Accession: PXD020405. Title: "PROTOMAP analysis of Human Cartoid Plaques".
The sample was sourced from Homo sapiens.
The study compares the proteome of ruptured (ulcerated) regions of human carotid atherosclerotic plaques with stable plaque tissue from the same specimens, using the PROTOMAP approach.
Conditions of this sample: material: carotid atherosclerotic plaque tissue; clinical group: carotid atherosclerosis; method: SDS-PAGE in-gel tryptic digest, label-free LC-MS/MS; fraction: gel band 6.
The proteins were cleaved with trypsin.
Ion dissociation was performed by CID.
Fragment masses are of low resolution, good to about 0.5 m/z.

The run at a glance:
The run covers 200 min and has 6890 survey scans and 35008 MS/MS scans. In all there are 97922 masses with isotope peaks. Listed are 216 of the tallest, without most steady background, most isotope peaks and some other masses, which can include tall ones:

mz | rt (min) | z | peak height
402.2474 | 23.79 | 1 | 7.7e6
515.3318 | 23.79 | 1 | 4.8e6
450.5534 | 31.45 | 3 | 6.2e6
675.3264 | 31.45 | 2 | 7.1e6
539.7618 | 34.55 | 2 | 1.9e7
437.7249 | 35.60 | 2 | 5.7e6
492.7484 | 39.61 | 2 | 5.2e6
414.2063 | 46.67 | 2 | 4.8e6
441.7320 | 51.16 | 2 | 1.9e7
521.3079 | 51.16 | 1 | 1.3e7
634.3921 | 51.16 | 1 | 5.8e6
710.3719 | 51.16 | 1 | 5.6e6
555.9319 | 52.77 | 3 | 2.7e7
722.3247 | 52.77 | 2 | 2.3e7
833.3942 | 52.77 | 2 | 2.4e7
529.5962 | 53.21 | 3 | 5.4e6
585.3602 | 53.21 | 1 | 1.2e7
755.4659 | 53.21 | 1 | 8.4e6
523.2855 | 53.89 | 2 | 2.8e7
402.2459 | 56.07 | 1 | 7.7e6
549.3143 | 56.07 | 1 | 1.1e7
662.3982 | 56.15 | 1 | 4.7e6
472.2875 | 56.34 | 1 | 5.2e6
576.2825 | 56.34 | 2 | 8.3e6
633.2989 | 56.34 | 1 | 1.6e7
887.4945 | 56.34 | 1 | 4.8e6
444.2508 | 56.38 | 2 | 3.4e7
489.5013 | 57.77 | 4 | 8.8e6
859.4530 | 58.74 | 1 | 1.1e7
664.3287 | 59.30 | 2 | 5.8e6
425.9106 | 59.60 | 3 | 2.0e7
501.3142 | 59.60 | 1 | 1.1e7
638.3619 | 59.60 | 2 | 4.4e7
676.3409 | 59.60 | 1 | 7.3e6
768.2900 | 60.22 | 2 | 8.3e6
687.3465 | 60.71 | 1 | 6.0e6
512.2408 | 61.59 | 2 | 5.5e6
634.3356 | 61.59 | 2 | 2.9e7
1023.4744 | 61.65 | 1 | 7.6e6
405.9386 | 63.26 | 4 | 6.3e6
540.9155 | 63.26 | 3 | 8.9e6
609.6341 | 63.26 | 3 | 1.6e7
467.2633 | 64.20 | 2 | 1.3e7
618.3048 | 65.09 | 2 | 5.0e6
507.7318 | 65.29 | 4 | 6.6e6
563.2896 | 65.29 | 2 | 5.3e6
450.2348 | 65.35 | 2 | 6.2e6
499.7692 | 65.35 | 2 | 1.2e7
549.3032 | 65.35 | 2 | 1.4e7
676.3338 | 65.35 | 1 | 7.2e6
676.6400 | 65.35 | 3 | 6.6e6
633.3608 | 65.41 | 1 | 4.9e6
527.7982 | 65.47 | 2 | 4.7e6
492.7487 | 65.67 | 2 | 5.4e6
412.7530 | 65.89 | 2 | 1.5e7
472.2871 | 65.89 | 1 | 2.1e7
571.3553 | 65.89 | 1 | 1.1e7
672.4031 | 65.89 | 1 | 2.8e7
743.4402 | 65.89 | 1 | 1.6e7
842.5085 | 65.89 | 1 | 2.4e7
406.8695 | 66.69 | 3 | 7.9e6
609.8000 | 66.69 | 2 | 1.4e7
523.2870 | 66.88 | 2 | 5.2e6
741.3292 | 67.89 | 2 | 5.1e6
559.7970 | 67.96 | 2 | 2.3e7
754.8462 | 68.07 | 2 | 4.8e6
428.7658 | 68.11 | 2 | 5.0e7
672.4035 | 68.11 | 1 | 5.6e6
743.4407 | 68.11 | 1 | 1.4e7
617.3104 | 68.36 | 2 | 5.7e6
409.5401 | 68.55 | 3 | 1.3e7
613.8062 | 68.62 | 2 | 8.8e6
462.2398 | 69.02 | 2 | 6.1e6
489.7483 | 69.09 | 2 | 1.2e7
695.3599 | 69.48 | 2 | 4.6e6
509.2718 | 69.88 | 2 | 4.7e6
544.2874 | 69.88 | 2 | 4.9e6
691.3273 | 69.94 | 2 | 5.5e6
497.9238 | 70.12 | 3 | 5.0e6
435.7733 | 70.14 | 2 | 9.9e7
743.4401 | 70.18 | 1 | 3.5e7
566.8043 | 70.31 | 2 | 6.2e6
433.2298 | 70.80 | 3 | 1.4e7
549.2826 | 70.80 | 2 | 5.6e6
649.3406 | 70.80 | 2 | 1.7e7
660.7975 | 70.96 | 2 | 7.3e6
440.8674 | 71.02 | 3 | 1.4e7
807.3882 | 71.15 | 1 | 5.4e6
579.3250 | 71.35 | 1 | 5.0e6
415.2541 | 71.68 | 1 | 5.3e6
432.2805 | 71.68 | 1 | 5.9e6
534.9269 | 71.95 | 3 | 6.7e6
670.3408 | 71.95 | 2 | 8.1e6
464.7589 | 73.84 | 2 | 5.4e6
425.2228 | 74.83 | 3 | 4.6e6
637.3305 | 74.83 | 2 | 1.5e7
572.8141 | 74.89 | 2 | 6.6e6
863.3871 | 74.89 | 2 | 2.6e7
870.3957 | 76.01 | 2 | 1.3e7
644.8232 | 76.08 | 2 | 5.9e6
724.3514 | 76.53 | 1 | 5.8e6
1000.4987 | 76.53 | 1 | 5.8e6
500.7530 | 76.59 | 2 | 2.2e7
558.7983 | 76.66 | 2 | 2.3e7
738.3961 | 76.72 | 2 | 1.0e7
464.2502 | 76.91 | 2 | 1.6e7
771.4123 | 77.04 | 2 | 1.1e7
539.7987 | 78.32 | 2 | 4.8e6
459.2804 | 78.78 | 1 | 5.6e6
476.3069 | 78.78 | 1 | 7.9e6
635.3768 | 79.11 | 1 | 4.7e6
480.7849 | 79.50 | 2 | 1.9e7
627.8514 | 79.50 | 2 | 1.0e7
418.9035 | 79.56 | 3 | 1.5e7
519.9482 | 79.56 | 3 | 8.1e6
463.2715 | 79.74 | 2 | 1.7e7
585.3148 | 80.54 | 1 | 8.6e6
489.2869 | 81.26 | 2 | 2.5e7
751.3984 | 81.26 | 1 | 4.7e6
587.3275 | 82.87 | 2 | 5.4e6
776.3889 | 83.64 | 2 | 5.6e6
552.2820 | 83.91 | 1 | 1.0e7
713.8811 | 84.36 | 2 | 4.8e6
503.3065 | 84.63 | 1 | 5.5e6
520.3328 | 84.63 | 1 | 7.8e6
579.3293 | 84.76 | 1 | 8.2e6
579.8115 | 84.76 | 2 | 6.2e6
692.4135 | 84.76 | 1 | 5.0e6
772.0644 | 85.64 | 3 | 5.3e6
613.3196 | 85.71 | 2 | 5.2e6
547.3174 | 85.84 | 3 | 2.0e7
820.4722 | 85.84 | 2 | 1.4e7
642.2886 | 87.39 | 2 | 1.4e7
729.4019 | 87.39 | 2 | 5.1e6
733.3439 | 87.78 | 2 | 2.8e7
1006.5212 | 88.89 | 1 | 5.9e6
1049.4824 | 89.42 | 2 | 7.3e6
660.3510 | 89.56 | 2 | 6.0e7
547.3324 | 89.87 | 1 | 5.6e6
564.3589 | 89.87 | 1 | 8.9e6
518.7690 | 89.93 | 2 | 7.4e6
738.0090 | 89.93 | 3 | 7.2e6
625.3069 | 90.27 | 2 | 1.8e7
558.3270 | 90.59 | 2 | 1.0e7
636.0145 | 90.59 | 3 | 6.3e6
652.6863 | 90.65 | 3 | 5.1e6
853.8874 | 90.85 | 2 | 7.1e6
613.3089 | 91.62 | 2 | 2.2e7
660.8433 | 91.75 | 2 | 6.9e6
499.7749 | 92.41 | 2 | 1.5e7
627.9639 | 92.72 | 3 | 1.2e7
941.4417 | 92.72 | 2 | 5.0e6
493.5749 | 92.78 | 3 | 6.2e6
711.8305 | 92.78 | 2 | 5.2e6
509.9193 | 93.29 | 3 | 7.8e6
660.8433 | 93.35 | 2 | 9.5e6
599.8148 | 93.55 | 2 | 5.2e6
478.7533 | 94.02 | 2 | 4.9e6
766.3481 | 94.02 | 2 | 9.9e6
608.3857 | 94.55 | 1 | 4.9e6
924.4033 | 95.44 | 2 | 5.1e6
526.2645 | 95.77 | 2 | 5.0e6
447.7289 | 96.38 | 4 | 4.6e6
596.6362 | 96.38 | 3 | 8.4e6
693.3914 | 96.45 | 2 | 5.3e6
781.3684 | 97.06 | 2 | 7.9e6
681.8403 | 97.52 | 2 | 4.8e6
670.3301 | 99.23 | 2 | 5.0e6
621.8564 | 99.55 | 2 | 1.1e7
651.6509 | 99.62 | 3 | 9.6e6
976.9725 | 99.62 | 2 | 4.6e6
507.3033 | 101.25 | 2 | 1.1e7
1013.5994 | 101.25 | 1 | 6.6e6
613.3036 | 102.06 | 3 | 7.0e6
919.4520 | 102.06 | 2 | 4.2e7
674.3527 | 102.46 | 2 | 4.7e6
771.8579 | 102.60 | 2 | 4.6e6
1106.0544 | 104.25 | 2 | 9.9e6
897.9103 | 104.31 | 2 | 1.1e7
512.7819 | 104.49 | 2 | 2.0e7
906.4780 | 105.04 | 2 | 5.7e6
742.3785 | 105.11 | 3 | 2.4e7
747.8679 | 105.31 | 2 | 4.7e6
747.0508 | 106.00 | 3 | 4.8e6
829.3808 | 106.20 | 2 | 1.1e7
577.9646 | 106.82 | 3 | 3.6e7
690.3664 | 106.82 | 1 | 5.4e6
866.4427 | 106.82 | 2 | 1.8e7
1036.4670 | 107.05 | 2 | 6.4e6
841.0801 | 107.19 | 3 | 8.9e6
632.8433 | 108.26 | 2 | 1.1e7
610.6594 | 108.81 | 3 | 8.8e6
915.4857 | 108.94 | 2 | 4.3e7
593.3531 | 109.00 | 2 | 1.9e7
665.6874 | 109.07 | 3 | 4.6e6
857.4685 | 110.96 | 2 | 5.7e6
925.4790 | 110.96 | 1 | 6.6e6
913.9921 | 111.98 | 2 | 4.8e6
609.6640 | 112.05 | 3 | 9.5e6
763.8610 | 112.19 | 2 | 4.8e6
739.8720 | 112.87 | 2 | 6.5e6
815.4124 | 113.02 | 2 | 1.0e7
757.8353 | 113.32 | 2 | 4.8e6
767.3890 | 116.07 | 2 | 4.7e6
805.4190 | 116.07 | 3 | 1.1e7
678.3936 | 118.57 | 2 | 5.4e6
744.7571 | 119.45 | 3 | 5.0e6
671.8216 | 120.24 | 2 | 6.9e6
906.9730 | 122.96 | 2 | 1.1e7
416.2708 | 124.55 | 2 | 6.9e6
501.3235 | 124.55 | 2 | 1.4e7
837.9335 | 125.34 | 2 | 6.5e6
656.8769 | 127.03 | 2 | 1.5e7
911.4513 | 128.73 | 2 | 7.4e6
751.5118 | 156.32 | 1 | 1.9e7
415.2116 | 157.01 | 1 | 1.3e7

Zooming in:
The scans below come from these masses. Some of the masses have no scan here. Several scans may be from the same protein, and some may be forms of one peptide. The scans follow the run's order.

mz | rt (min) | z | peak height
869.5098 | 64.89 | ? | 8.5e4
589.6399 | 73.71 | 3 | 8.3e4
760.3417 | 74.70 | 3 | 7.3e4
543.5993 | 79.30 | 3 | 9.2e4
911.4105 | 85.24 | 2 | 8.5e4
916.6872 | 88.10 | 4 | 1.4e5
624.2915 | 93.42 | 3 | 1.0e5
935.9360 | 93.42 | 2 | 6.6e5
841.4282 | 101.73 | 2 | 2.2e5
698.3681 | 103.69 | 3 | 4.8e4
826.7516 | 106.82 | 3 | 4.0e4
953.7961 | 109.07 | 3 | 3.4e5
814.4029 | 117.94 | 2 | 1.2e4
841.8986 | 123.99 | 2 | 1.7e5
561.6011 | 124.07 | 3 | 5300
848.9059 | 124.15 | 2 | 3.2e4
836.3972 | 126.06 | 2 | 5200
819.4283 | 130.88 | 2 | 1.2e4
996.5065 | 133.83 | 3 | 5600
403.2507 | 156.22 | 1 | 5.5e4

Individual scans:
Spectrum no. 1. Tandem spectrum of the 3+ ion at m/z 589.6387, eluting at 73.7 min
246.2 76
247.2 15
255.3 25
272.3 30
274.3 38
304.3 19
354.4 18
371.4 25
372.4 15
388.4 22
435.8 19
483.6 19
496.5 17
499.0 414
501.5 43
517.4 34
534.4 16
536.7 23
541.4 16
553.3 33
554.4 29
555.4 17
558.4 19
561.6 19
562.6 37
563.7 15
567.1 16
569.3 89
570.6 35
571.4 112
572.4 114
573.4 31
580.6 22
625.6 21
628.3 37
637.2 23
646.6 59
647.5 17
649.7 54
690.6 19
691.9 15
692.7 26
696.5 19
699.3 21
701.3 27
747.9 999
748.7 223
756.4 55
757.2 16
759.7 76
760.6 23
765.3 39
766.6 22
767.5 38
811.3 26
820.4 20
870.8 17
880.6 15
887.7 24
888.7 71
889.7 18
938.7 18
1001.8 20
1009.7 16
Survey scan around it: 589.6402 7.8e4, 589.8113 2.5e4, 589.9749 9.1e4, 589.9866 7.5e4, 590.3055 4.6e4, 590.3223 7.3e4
Ions assigned: nothing assigned
Shortlist: unknown

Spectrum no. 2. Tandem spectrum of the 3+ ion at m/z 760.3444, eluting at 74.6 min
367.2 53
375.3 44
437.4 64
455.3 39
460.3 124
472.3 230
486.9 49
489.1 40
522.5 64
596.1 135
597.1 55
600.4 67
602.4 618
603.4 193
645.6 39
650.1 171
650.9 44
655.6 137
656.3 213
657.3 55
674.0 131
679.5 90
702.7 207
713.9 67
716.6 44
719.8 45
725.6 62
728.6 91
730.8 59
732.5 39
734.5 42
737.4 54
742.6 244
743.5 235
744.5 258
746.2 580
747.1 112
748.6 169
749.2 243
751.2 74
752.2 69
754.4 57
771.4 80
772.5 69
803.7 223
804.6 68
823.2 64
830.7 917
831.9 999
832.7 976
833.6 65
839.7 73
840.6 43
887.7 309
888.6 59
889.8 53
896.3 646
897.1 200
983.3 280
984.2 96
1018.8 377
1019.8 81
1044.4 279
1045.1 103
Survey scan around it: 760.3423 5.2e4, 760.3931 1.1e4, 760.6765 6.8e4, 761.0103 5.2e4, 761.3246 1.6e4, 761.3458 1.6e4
Ions assigned: {"y5": 602.4, "y10 2+": 596.1, "y12 2+": 674.0, "y13 2+": 702.7, "y14 2+": 746.2, "y15 2+": 803.7, "y16 2+": 831.9, "y17 2+": 896.3, "y18 2+": 983.3, "y19 2+": 1018.8, "y19 3+": 679.5, "b4": 489.1, "b6-H2O": 656.3, "y5 iso1": 603.4}
Shortlist:
* QDAC[+71.0371]QGDSGGVFAVRDPNTDR: good

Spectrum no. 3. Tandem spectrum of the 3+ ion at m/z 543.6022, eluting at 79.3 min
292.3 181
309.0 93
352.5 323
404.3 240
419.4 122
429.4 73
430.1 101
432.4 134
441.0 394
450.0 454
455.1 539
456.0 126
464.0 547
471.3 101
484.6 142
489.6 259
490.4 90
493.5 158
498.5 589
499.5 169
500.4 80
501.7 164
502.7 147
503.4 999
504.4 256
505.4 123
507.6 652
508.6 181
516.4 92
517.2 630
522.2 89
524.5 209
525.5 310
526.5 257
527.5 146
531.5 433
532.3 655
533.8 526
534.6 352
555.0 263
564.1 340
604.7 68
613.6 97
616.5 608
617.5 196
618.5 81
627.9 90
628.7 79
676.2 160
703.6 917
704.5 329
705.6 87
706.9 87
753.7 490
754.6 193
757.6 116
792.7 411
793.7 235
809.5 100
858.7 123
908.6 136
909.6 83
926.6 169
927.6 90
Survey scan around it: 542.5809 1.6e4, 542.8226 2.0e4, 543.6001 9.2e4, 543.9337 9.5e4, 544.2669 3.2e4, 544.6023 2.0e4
Ions assigned: nothing assigned
Shortlist: unidentified

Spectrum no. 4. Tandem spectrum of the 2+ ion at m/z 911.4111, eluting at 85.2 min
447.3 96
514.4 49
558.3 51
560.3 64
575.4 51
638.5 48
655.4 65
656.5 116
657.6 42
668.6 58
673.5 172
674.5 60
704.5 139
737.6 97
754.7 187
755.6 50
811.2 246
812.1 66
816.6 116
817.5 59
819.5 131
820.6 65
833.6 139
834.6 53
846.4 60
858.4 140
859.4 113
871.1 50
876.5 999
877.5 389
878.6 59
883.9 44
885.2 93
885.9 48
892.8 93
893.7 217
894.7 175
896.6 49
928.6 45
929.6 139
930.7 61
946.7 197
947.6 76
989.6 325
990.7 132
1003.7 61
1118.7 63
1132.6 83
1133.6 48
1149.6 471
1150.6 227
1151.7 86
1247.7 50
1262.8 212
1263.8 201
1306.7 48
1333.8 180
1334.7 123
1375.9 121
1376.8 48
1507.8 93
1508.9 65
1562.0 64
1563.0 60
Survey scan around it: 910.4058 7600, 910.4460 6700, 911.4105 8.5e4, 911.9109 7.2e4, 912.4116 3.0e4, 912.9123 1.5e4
Ions assigned: {"y4": 447.3, "y5": 575.4, "y6": 704.5, "y7": 819.5, "y8": 876.5, "y9": 989.6, "y10": 1149.6, "y11": 1262.8, "y12": 1333.8, "y13": 1507.8, "y13 2+": 754.7, "y14 2+": 811.2, "b5": 560.3, "b6": 673.5, "b7": 833.6, "b8": 946.7, "b9": 1003.7, "b10": 1118.7, "b11": 1247.7, "b12": 1375.9, "b14": 1562.0, "y5-NH3": 558.3, "y10-NH3": 1132.6, "b6-H2O": 655.4, "b6-NH3": 656.5, "b7-NH3": 816.6, "b8-H2O": 928.6, "b8-NH3": 929.6, "b6-NH3 iso1": 657.6, "b6 iso1": 674.5, "b7-NH3 iso1": 817.5, "y7 iso1": 820.6, "b7 iso1": 834.6, "y8 iso1": 877.5, "b8-NH3 iso1": 930.7, "b8 iso1": 947.6, "y9 iso1": 990.7, "y10-NH3 iso1": 1133.6, "y10 iso1": 1150.6, "y11 iso1": 1263.8, "y12 iso1": 1334.7, "b12 iso1": 1376.8, "y13 iso1": 1508.9, "b14 iso1": 1563.0}
Shortlist:
* SNLC[+71.0371]ALC[+57.0215]IGDEQGENK: good

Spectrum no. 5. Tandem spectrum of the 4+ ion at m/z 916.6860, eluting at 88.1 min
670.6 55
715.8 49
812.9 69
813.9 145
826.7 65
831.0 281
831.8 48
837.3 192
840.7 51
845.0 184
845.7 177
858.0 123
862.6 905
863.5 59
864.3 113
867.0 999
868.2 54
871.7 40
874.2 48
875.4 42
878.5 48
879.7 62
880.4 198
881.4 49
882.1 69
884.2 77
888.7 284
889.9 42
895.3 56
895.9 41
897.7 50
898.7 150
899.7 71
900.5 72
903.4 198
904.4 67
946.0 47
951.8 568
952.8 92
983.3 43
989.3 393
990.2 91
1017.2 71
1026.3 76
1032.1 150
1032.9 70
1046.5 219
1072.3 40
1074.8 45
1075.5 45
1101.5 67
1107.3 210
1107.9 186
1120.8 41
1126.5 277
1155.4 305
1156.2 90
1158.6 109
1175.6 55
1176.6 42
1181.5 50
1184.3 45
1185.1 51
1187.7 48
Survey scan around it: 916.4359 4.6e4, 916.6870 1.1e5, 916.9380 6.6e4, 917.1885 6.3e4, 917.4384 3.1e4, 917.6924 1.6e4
Ions assigned: nothing assigned
Shortlist: none found

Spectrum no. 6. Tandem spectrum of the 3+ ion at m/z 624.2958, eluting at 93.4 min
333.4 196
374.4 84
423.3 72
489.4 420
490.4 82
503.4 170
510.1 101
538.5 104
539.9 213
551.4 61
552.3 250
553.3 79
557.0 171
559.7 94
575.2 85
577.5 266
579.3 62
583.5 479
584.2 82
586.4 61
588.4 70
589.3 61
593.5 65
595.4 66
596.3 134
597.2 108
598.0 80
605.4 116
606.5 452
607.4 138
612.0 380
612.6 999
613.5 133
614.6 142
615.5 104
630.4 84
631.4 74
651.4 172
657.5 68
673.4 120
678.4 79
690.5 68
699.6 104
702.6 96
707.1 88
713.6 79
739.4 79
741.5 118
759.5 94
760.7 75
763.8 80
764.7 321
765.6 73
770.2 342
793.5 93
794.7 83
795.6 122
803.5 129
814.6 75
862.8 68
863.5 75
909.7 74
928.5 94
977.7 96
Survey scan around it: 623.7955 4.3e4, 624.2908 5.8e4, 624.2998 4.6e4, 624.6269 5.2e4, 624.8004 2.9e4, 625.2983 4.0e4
Ions assigned: {"y2": 333.4, "y4": 503.4, "y6": 702.6, "y7": 803.5, "y8": 977.7, "y8 2+": 489.4, "y9 2+": 539.9, "y12 2+": 699.6, "y13 2+": 763.8, "b6": 630.4, "b7": 793.5, "b13 2+": 713.6, "b14 2+": 770.2, "b11-H2O 2+": 612.0}
Shortlist:
* ESEQGVYTC[+71.0371]TAQGIWK: good

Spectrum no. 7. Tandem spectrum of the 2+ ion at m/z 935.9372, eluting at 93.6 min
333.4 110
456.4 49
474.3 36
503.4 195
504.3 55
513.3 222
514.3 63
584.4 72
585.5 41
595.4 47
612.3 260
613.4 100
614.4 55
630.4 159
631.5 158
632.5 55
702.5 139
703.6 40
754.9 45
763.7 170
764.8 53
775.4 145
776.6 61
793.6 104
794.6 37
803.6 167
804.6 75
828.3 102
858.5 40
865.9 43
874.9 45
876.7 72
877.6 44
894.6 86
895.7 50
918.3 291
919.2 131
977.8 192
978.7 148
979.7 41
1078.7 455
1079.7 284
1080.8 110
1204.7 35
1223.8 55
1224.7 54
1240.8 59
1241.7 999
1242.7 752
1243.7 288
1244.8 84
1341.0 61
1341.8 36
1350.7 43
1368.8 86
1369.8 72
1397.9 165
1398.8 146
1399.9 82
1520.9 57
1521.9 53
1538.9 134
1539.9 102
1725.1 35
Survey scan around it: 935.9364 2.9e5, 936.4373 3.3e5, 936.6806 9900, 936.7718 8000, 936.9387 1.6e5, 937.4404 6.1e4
Same neutral mass as scan 6, in a different charge state and at about the same time. Shared peaks include scan 6's b6, b7, y2, y4, y6, y7, y8 and y13 2+.
Ions assigned: {"y2": 333.4, "y4": 503.4, "y5": 631.5, "y6": 702.5, "y7": 803.6, "y8": 977.8, "y9": 1078.7, "y10": 1241.7, "y12": 1397.9, "y13 2+": 763.7, "y14 2+": 828.3, "b4": 474.3, "b6": 630.4, "b7": 793.6, "b8": 894.6, "b11": 1240.8, "b12": 1368.8, "b14": 1538.9, "b4-H2O": 456.4, "b5-H2O": 513.3, "b6-H2O": 612.3, "b7-H2O": 775.4, "b8-H2O": 876.7, "b12-H2O": 1350.7, "b14-H2O": 1520.9, "y4 iso1": 504.3, "y5 iso1": 632.5, "y6 iso1": 703.6, "b7 iso1": 794.6, "y7 iso1": 804.6, "b8 iso1": 895.7, "y8 iso1": 978.7, "y9 iso1": 1079.7, "y10 iso1": 1242.7, "b12 iso1": 1369.8, "y12 iso1": 1398.8, "b14 iso1": 1539.9}
Shortlist:
* ESEQGVYTC[+71.0371]TAQGIWK: fair

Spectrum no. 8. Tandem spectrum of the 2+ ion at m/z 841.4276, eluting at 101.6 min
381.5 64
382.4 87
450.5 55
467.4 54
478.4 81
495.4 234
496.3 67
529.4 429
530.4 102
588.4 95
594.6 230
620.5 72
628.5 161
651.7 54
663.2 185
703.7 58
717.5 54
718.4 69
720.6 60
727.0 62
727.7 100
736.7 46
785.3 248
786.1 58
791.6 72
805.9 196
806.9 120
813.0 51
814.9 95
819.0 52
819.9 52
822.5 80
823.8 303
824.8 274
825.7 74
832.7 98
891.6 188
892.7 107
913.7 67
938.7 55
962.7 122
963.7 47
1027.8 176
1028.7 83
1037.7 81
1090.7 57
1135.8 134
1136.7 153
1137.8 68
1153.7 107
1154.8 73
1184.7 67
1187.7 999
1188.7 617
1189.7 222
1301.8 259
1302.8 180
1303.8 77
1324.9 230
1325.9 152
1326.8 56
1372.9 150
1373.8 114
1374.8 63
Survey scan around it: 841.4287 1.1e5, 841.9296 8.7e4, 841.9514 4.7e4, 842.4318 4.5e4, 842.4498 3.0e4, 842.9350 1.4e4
Ions assigned: {"y4": 588.4, "y5": 717.5, "y6": 891.6, "y7": 962.7, "y8": 1090.7, "y9": 1187.7, "y9 2+": 594.6, "y10": 1301.8, "y10 2+": 651.7, "y11": 1372.9, "y12 2+": 736.7, "y13 2+": 785.3, "b4": 381.5, "b5": 495.4, "b7": 720.6, "b8": 791.6, "y12-H2O 2+": 727.7, "b5-NH3": 478.4, "b7-NH3": 703.7, "a5": 467.4, "precursor-H2O 2+": 832.7, "b5 iso1": 496.3, "y6 iso1": 892.7, "y7 iso1": 963.7, "y9 iso1": 1188.7, "y10 iso1": 1302.8, "y11 iso1": 1373.8}
Shortlist:
* LPVANPQAC[+71.0371]ENWLR: good

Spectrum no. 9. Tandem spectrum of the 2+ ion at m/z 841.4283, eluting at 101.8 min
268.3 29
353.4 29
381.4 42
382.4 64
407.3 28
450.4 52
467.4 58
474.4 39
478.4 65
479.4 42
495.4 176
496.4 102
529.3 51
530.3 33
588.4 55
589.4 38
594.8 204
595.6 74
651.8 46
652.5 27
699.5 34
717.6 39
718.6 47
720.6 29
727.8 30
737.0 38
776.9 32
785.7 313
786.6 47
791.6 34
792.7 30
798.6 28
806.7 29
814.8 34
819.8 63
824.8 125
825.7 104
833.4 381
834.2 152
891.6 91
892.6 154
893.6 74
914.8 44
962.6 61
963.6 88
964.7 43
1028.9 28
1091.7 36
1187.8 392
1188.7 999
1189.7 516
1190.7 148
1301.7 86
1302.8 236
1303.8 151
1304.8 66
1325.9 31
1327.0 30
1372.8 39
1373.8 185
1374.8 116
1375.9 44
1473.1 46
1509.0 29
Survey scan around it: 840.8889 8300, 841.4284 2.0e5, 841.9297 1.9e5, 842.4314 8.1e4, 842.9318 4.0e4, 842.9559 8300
The same precursor as scan 8 and at about the same time. Shared peaks include scan 8's b8, y4, y5, y6, y7, y9, y10 and y11.
Ions assigned: {"y3": 474.4, "y4": 588.4, "y5": 717.6, "y6": 891.6, "y7": 962.6, "y9": 1187.8, "y10": 1301.7, "y11": 1372.8, "b4": 381.4, "b5": 495.4, "b7": 720.6, "b8": 791.6, "y5-H2O": 699.5, "b5-NH3": 478.4, "a4": 353.4, "a5": 467.4}
Shortlist:
* LPVANPQAC[+71.0371]ENWLR: good

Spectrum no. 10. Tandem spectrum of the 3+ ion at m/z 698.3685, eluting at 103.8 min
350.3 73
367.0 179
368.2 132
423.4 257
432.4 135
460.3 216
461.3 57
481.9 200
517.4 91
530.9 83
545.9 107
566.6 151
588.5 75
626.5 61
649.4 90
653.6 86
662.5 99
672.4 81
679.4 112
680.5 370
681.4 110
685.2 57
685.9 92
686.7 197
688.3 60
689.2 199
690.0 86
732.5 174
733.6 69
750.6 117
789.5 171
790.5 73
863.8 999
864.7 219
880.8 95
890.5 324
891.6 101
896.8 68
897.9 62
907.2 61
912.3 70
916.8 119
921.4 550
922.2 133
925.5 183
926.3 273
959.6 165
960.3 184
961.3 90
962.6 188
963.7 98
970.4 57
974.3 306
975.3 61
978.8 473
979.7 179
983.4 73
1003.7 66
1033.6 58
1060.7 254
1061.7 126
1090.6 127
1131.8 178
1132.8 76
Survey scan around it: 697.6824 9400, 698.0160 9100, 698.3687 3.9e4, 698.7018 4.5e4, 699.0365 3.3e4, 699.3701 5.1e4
Ions assigned: {"y4": 460.3, "y5": 588.5, "y7": 789.5, "y8": 890.5, "y9": 1003.7, "y10": 1060.7, "y10 2+": 530.9, "y11": 1131.8, "y11 2+": 566.6, "y13 2+": 672.4, "y17 2+": 863.8, "y18 2+": 921.4, "y19 2+": 978.8, "b6": 649.4, "b7": 750.6, "b8 2+": 432.4, "b9": 962.6, "b9 2+": 481.9, "b10": 1033.6, "b10 2+": 517.4, "b11": 1090.6, "b11 2+": 545.9, "b18 2+": 916.8, "b19 2+": 974.3, "b3-H2O": 350.3, "b7-H2O": 732.5, "y4 iso1": 461.3, "b7-H2O iso1": 733.6, "y7 iso1": 790.5, "y8 iso1": 891.6, "b9 iso1": 963.7, "y10 iso1": 1061.7, "y11 iso1": 1132.8}
Shortlist:
* HDDPALTLVAGLTSNKPTDK: firm

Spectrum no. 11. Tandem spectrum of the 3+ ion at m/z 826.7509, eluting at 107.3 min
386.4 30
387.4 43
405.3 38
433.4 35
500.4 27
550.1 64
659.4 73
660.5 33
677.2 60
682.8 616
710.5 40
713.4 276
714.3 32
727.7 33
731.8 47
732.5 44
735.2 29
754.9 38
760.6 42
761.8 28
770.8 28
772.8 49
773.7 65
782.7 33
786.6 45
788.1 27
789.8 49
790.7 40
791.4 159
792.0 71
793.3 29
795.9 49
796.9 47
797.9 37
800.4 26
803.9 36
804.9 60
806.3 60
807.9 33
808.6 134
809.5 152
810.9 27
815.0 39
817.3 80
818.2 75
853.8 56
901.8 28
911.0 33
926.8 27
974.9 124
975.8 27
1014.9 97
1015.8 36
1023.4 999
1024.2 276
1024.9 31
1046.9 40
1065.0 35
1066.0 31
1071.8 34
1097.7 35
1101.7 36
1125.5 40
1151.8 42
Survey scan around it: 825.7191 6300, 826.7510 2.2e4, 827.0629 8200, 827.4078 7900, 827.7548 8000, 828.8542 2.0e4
Ions assigned: {"y3": 386.4, "y5": 659.4, "y17 2+": 974.9, "y18 2+": 1023.4, "y18 3+": 682.8, "b4": 433.4, "y8 or y18-H2O 2+": 1014.9, "y5 iso1": 660.5}
Shortlist:
* LDGFPPGRPSPDN[+0.9840]LNQIC[+57.0215]LPNR: speculative
* LDGFPPGRPSPDNLN[+0.9840]QIC[+57.0215]LPNR: speculative
* LDGFPPGRPSPDNLNQIC[+57.0215]LPN[+0.9840]R: speculative
* LDGFPPGRPSPDNLNQ[+0.9840]IC[+57.0215]LPNR: speculative
Positional isomers that this scan does not fully resolve.

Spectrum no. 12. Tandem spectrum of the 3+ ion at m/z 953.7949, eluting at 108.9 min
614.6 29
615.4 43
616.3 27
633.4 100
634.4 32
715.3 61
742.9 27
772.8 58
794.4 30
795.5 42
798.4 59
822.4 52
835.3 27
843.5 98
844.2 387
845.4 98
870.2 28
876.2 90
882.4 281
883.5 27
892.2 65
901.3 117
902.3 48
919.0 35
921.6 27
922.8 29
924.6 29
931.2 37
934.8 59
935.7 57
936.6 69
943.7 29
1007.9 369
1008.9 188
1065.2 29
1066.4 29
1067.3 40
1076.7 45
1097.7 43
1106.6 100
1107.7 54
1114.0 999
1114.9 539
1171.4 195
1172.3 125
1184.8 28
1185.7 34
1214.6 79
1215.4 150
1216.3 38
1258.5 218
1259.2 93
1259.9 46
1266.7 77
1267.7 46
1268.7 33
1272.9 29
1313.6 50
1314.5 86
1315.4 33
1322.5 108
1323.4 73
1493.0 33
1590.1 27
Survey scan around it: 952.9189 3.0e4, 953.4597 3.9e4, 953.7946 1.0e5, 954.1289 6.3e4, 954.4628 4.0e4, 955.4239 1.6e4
Ions assigned: {"y6": 614.6, "y10": 1076.7, "y12": 1272.9, "y18 2+": 1007.9, "y20 2+": 1114.0, "y21 2+": 1171.4, "y22 2+": 1215.4, "y23 2+": 1258.5, "y24 2+": 1322.5, "y24 3+": 882.4, "b6": 633.4, "b14 2+": 794.4, "y24-H2O 3+": 876.2, "b6 iso1": 634.4}
Shortlist:
* SQQSSDPDPN[+0.9840]C[+57.0215]VDRPVEGYLAVAVVR: fair

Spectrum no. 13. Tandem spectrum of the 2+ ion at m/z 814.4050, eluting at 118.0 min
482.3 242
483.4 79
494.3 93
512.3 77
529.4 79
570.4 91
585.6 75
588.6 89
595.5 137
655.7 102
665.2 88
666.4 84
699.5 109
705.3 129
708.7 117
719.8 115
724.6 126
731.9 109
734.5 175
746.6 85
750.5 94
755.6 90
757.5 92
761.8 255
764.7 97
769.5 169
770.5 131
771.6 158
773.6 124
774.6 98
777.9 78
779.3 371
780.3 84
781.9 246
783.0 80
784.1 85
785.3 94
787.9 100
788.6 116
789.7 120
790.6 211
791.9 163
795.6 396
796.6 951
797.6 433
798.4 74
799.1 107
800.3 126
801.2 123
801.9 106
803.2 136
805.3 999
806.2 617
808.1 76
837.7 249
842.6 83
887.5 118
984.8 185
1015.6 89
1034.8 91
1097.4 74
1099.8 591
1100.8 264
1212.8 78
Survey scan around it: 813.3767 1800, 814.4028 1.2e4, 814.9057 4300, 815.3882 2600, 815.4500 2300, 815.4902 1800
Ions assigned: {"y4": 482.3, "y5": 595.5, "y6": 724.6, "y7": 837.7, "y8": 984.8, "y9": 1099.8, "y10": 1212.8, "b5": 529.4, "b5-NH3": 512.3, "b7-H2O": 773.6, "precursor-H2O 2+": 805.3, "y4 iso1": 483.4, "y9 iso1": 1100.8}
Shortlist:
* QGETLN[+0.9840]FLEIGYSR: firm

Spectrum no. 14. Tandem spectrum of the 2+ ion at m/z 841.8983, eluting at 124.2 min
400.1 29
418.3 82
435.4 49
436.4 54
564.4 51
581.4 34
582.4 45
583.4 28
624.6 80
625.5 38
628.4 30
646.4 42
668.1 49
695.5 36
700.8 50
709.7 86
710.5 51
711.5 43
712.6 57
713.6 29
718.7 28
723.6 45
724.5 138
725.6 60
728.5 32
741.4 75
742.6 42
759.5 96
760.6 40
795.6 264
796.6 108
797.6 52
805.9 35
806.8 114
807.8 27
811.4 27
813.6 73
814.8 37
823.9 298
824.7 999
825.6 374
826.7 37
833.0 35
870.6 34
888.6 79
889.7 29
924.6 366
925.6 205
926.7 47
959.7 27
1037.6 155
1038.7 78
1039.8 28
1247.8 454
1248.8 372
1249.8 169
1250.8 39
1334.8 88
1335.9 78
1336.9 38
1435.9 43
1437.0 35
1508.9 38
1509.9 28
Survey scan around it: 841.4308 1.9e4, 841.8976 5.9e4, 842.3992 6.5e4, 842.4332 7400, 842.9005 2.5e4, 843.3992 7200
Ions assigned: {"y3": 435.4, "y4": 564.4, "y5": 724.5, "y6": 795.6, "y7": 924.6, "y8": 1037.6, "y10": 1247.8, "y10 2+": 624.6, "y11": 1334.8, "y11 2+": 668.1, "y12": 1435.9, "b4": 436.4, "b6": 646.4, "b7": 759.5, "b8": 888.6, "b9": 959.7, "b13": 1508.9, "y12-H2O 2+": 709.7, "b4-H2O": 418.3, "b6-H2O": 628.4, "b7-H2O": 741.4, "b8-H2O": 870.6, "precursor-H2O 2+": 833.0, "y5 iso1": 725.6, "b7-H2O iso1": 742.6, "b7 iso1": 760.6, "y6 iso1": 796.6, "b8 iso1": 889.7, "y7 iso1": 925.6, "y8 iso1": 1038.7, "y10 iso1": 1248.8, "y11 iso1": 1335.9, "y12 iso1": 1437.0, "b13 iso1": 1509.9}
Shortlist:
* C[+57.0215]STSPLLEAC[+57.0215]EFLR: firm

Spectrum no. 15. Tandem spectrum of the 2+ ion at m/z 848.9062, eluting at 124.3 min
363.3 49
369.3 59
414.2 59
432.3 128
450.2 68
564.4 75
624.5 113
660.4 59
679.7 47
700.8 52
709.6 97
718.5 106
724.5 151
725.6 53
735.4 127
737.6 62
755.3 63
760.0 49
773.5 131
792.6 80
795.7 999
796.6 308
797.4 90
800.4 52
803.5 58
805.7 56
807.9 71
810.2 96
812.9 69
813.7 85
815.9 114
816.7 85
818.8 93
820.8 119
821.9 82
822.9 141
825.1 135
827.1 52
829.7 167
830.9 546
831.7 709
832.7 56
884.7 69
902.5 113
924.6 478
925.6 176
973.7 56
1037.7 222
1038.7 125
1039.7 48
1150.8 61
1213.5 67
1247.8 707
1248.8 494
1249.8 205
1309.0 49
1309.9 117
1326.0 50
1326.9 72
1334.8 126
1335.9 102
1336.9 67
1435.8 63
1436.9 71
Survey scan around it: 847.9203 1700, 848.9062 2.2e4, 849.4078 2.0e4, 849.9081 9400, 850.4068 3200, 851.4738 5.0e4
Relative to scan 14, the neutral mass is about 14.02 Da heavier. Recurring here: scan 14's y5, y6, y7, y8, y10, y10 2+, y11 and y12. Shifted by that mass: scan 14's b4 to 450.2, b6 to 660.4, b7 to 773.5, b8 to 902.5, b9 to 973.7.
Ions assigned: {"y4": 564.4, "y5": 724.5, "y6": 795.7, "y7": 924.6, "y8": 1037.7, "y9": 1150.8, "y10": 1247.8, "y10 2+": 624.5, "y11": 1334.8, "y12": 1435.8, "y12 2+": 718.5, "b3": 363.3, "b4": 450.2, "b6": 660.4, "b7": 773.5, "b8": 902.5, "b9": 973.7, "y12-H2O 2+": 709.6, "b4-H2O": 432.3, "b8-H2O": 884.7, "y5 iso1": 725.6, "y6 iso1": 796.6, "y7 iso1": 925.6, "y8 iso1": 1038.7, "y10 iso1": 1248.8, "y11 iso1": 1335.9, "y12 iso1": 1436.9}
Shortlist:
* C[+71.0371]STSPLLEAC[+57.0215]EFLR: fair

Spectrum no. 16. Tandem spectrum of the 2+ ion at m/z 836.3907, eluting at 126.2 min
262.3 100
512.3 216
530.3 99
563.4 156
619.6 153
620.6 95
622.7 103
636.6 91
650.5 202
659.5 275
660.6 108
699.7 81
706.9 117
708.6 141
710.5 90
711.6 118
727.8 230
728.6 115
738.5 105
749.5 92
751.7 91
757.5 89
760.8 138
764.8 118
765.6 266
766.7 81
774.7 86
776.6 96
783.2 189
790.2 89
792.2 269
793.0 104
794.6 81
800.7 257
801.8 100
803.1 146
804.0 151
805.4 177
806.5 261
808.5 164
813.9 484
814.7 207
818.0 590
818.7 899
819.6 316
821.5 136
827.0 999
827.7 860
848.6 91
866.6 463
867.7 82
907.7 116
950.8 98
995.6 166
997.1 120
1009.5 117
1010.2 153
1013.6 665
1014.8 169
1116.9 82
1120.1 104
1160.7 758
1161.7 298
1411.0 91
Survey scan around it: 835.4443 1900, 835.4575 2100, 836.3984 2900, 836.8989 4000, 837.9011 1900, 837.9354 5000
Ions assigned: {"y2": 262.3, "y6": 650.5, "y7": 765.6, "y8": 866.6, "y9": 1013.6, "y10": 1160.7, "y13 2+": 751.7, "b5": 512.3, "b6": 659.5, "b7": 806.5, "b8": 907.7, "b13": 1411.0, "y8-H2O": 848.6, "y9-H2O": 995.6, "precursor-H2O 2+": 827.0, "b6 iso1": 660.6, "y7 iso1": 766.7, "y8 iso1": 867.7, "y10 iso1": 1161.7}
Shortlist:
* AVDLLFFTDESGDSR: good

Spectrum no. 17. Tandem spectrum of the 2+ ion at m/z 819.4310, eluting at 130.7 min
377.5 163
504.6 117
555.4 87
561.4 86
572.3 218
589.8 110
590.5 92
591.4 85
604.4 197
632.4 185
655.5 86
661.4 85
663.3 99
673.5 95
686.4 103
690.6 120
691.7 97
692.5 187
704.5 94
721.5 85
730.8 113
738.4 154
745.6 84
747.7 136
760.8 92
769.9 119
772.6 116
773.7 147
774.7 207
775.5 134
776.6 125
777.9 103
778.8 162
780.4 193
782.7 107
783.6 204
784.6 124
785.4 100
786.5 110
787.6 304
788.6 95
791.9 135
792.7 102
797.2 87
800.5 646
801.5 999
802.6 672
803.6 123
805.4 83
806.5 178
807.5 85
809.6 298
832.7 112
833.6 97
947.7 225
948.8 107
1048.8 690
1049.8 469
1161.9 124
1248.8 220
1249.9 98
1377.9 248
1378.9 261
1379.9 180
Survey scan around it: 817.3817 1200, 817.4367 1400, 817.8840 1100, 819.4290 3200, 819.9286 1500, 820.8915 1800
Ions assigned: {"y4": 504.6, "y5": 632.4, "y6": 745.6, "y7": 832.7, "y8": 947.7, "y9": 1048.8, "y10": 1161.9, "y11": 1248.8, "y12": 1377.9, "b5": 590.5, "b7": 806.5, "b12": 1378.9, "b5-H2O": 572.3, "b6-H2O": 673.5, "b7 iso1": 807.5, "y8 iso1": 948.8, "y9 iso1": 1049.8, "y11 iso1": 1249.9, "b12 iso1": 1379.9}
Shortlist:
* LM[+15.9949]ESITDSLQMLIK: firm

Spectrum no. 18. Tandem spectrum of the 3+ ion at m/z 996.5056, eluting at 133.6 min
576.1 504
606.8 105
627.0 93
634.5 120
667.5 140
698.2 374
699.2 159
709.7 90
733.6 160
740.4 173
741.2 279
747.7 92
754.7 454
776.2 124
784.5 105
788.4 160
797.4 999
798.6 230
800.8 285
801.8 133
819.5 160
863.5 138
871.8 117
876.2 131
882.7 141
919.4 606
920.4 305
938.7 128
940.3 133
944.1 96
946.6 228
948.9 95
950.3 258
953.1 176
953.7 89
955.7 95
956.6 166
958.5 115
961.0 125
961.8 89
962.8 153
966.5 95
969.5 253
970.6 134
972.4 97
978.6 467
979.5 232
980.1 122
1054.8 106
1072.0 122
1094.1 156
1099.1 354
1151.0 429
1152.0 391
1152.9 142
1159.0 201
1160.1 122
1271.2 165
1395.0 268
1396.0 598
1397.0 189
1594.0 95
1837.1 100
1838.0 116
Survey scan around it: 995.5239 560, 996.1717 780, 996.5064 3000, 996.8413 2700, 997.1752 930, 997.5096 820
Ions assigned: {"y7": 800.8, "y9": 956.6, "y11": 1151.0, "y11 2+": 576.1, "y13": 1395.0, "y13 2+": 698.2, "y14 2+": 754.7, "b17": 1837.1, "b17 2+": 919.4, "b21 2+": 1094.1, "y8-NH3": 882.7, "a9": 978.6, "y9-H2O or y18-H2O 2+": 938.7, "y7 iso1": 801.8, "y11 iso1": 1152.0, "b17 iso1": 1838.0}
Shortlist:
* AC[+57.0215]PSHQPDISSGLELPFPPGVPTLDNIK at M+1: speculative
* AC[+57.0215]PSHQPDISSGLELPFPPGVPTLDN[+0.9840]IK: speculative

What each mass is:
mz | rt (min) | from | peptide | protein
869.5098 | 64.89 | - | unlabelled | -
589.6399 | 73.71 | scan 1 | unlabelled | -
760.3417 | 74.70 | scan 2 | QDAC[+71.0371]QGDSGGVFAVRDPNTDR | C1R
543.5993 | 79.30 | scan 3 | unlabelled | -
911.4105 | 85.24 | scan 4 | SNLC[+71.0371]ALC[+57.0215]IGDEQGENK | LTF
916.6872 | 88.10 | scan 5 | unlabelled | -
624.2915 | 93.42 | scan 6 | ESEQGVYTC[+71.0371]TAQGIWK | C1R
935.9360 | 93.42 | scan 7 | ESEQGVYTC[+71.0371]TAQGIWK (uncertain) | C1R, if the peptide is right
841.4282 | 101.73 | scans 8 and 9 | LPVANPQAC[+71.0371]ENWLR | C1R
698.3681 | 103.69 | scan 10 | HDDPALTLVAGLTSNKPTDK | PDXDC1
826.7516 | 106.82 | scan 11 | LDGFPPGRPSPDN[+0.9840]LNQIC[+57.0215]LPNR (site uncertain) | ECM1
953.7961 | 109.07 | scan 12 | SQQSSDPDPN[+0.9840]C[+57.0215]VDRPVEGYLAVAVVR (uncertain) | LTF, if the peptide is right
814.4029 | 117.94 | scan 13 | QGETLN[+0.9840]FLEIGYSR | ECM1
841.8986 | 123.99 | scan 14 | C[+57.0215]STSPLLEAC[+57.0215]EFLR | LTF
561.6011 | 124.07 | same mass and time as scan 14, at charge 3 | C[+57.0215]STSPLLEAC[+57.0215]EFLR | LTF
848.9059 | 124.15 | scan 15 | C[+71.0371]STSPLLEAC[+57.0215]EFLR (uncertain) | LTF, if the peptide is right
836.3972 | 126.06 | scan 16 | AVDLLFFTDESGDSR | C1R
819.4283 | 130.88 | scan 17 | LM[+15.9949]ESITDSLQMLIK | SYNPO2
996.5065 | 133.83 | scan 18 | AC[+57.0215]PSHQPDISSGLELPFPPGVPTLDNIK at M+1 (only a guess) | ECM1, if the peptide is right
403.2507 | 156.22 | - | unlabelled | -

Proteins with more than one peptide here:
- Scans 2, 6, 8, 9 and 16: 4 peptides of Complement C1r subcomponent (C1R, P00736). These scans cover residues 282-296, 421-436, 612-625 and 647-667 of its 705 residues. Scan 7 may belong here too.
- Scans 4 and 14: 2 peptides of Lactotransferrin (LTF, P02788). These scans cover residues 520-535 and 696-709 of its 710 residues. Scans 12 and 15 may belong here too.
- Scans 11 and 13: 2 peptides of Extracellular matrix protein 1 (ECM1, Q16610). These scans cover residues 164-185 and 206-219 of its 540 residues. Scan 18 may belong here too.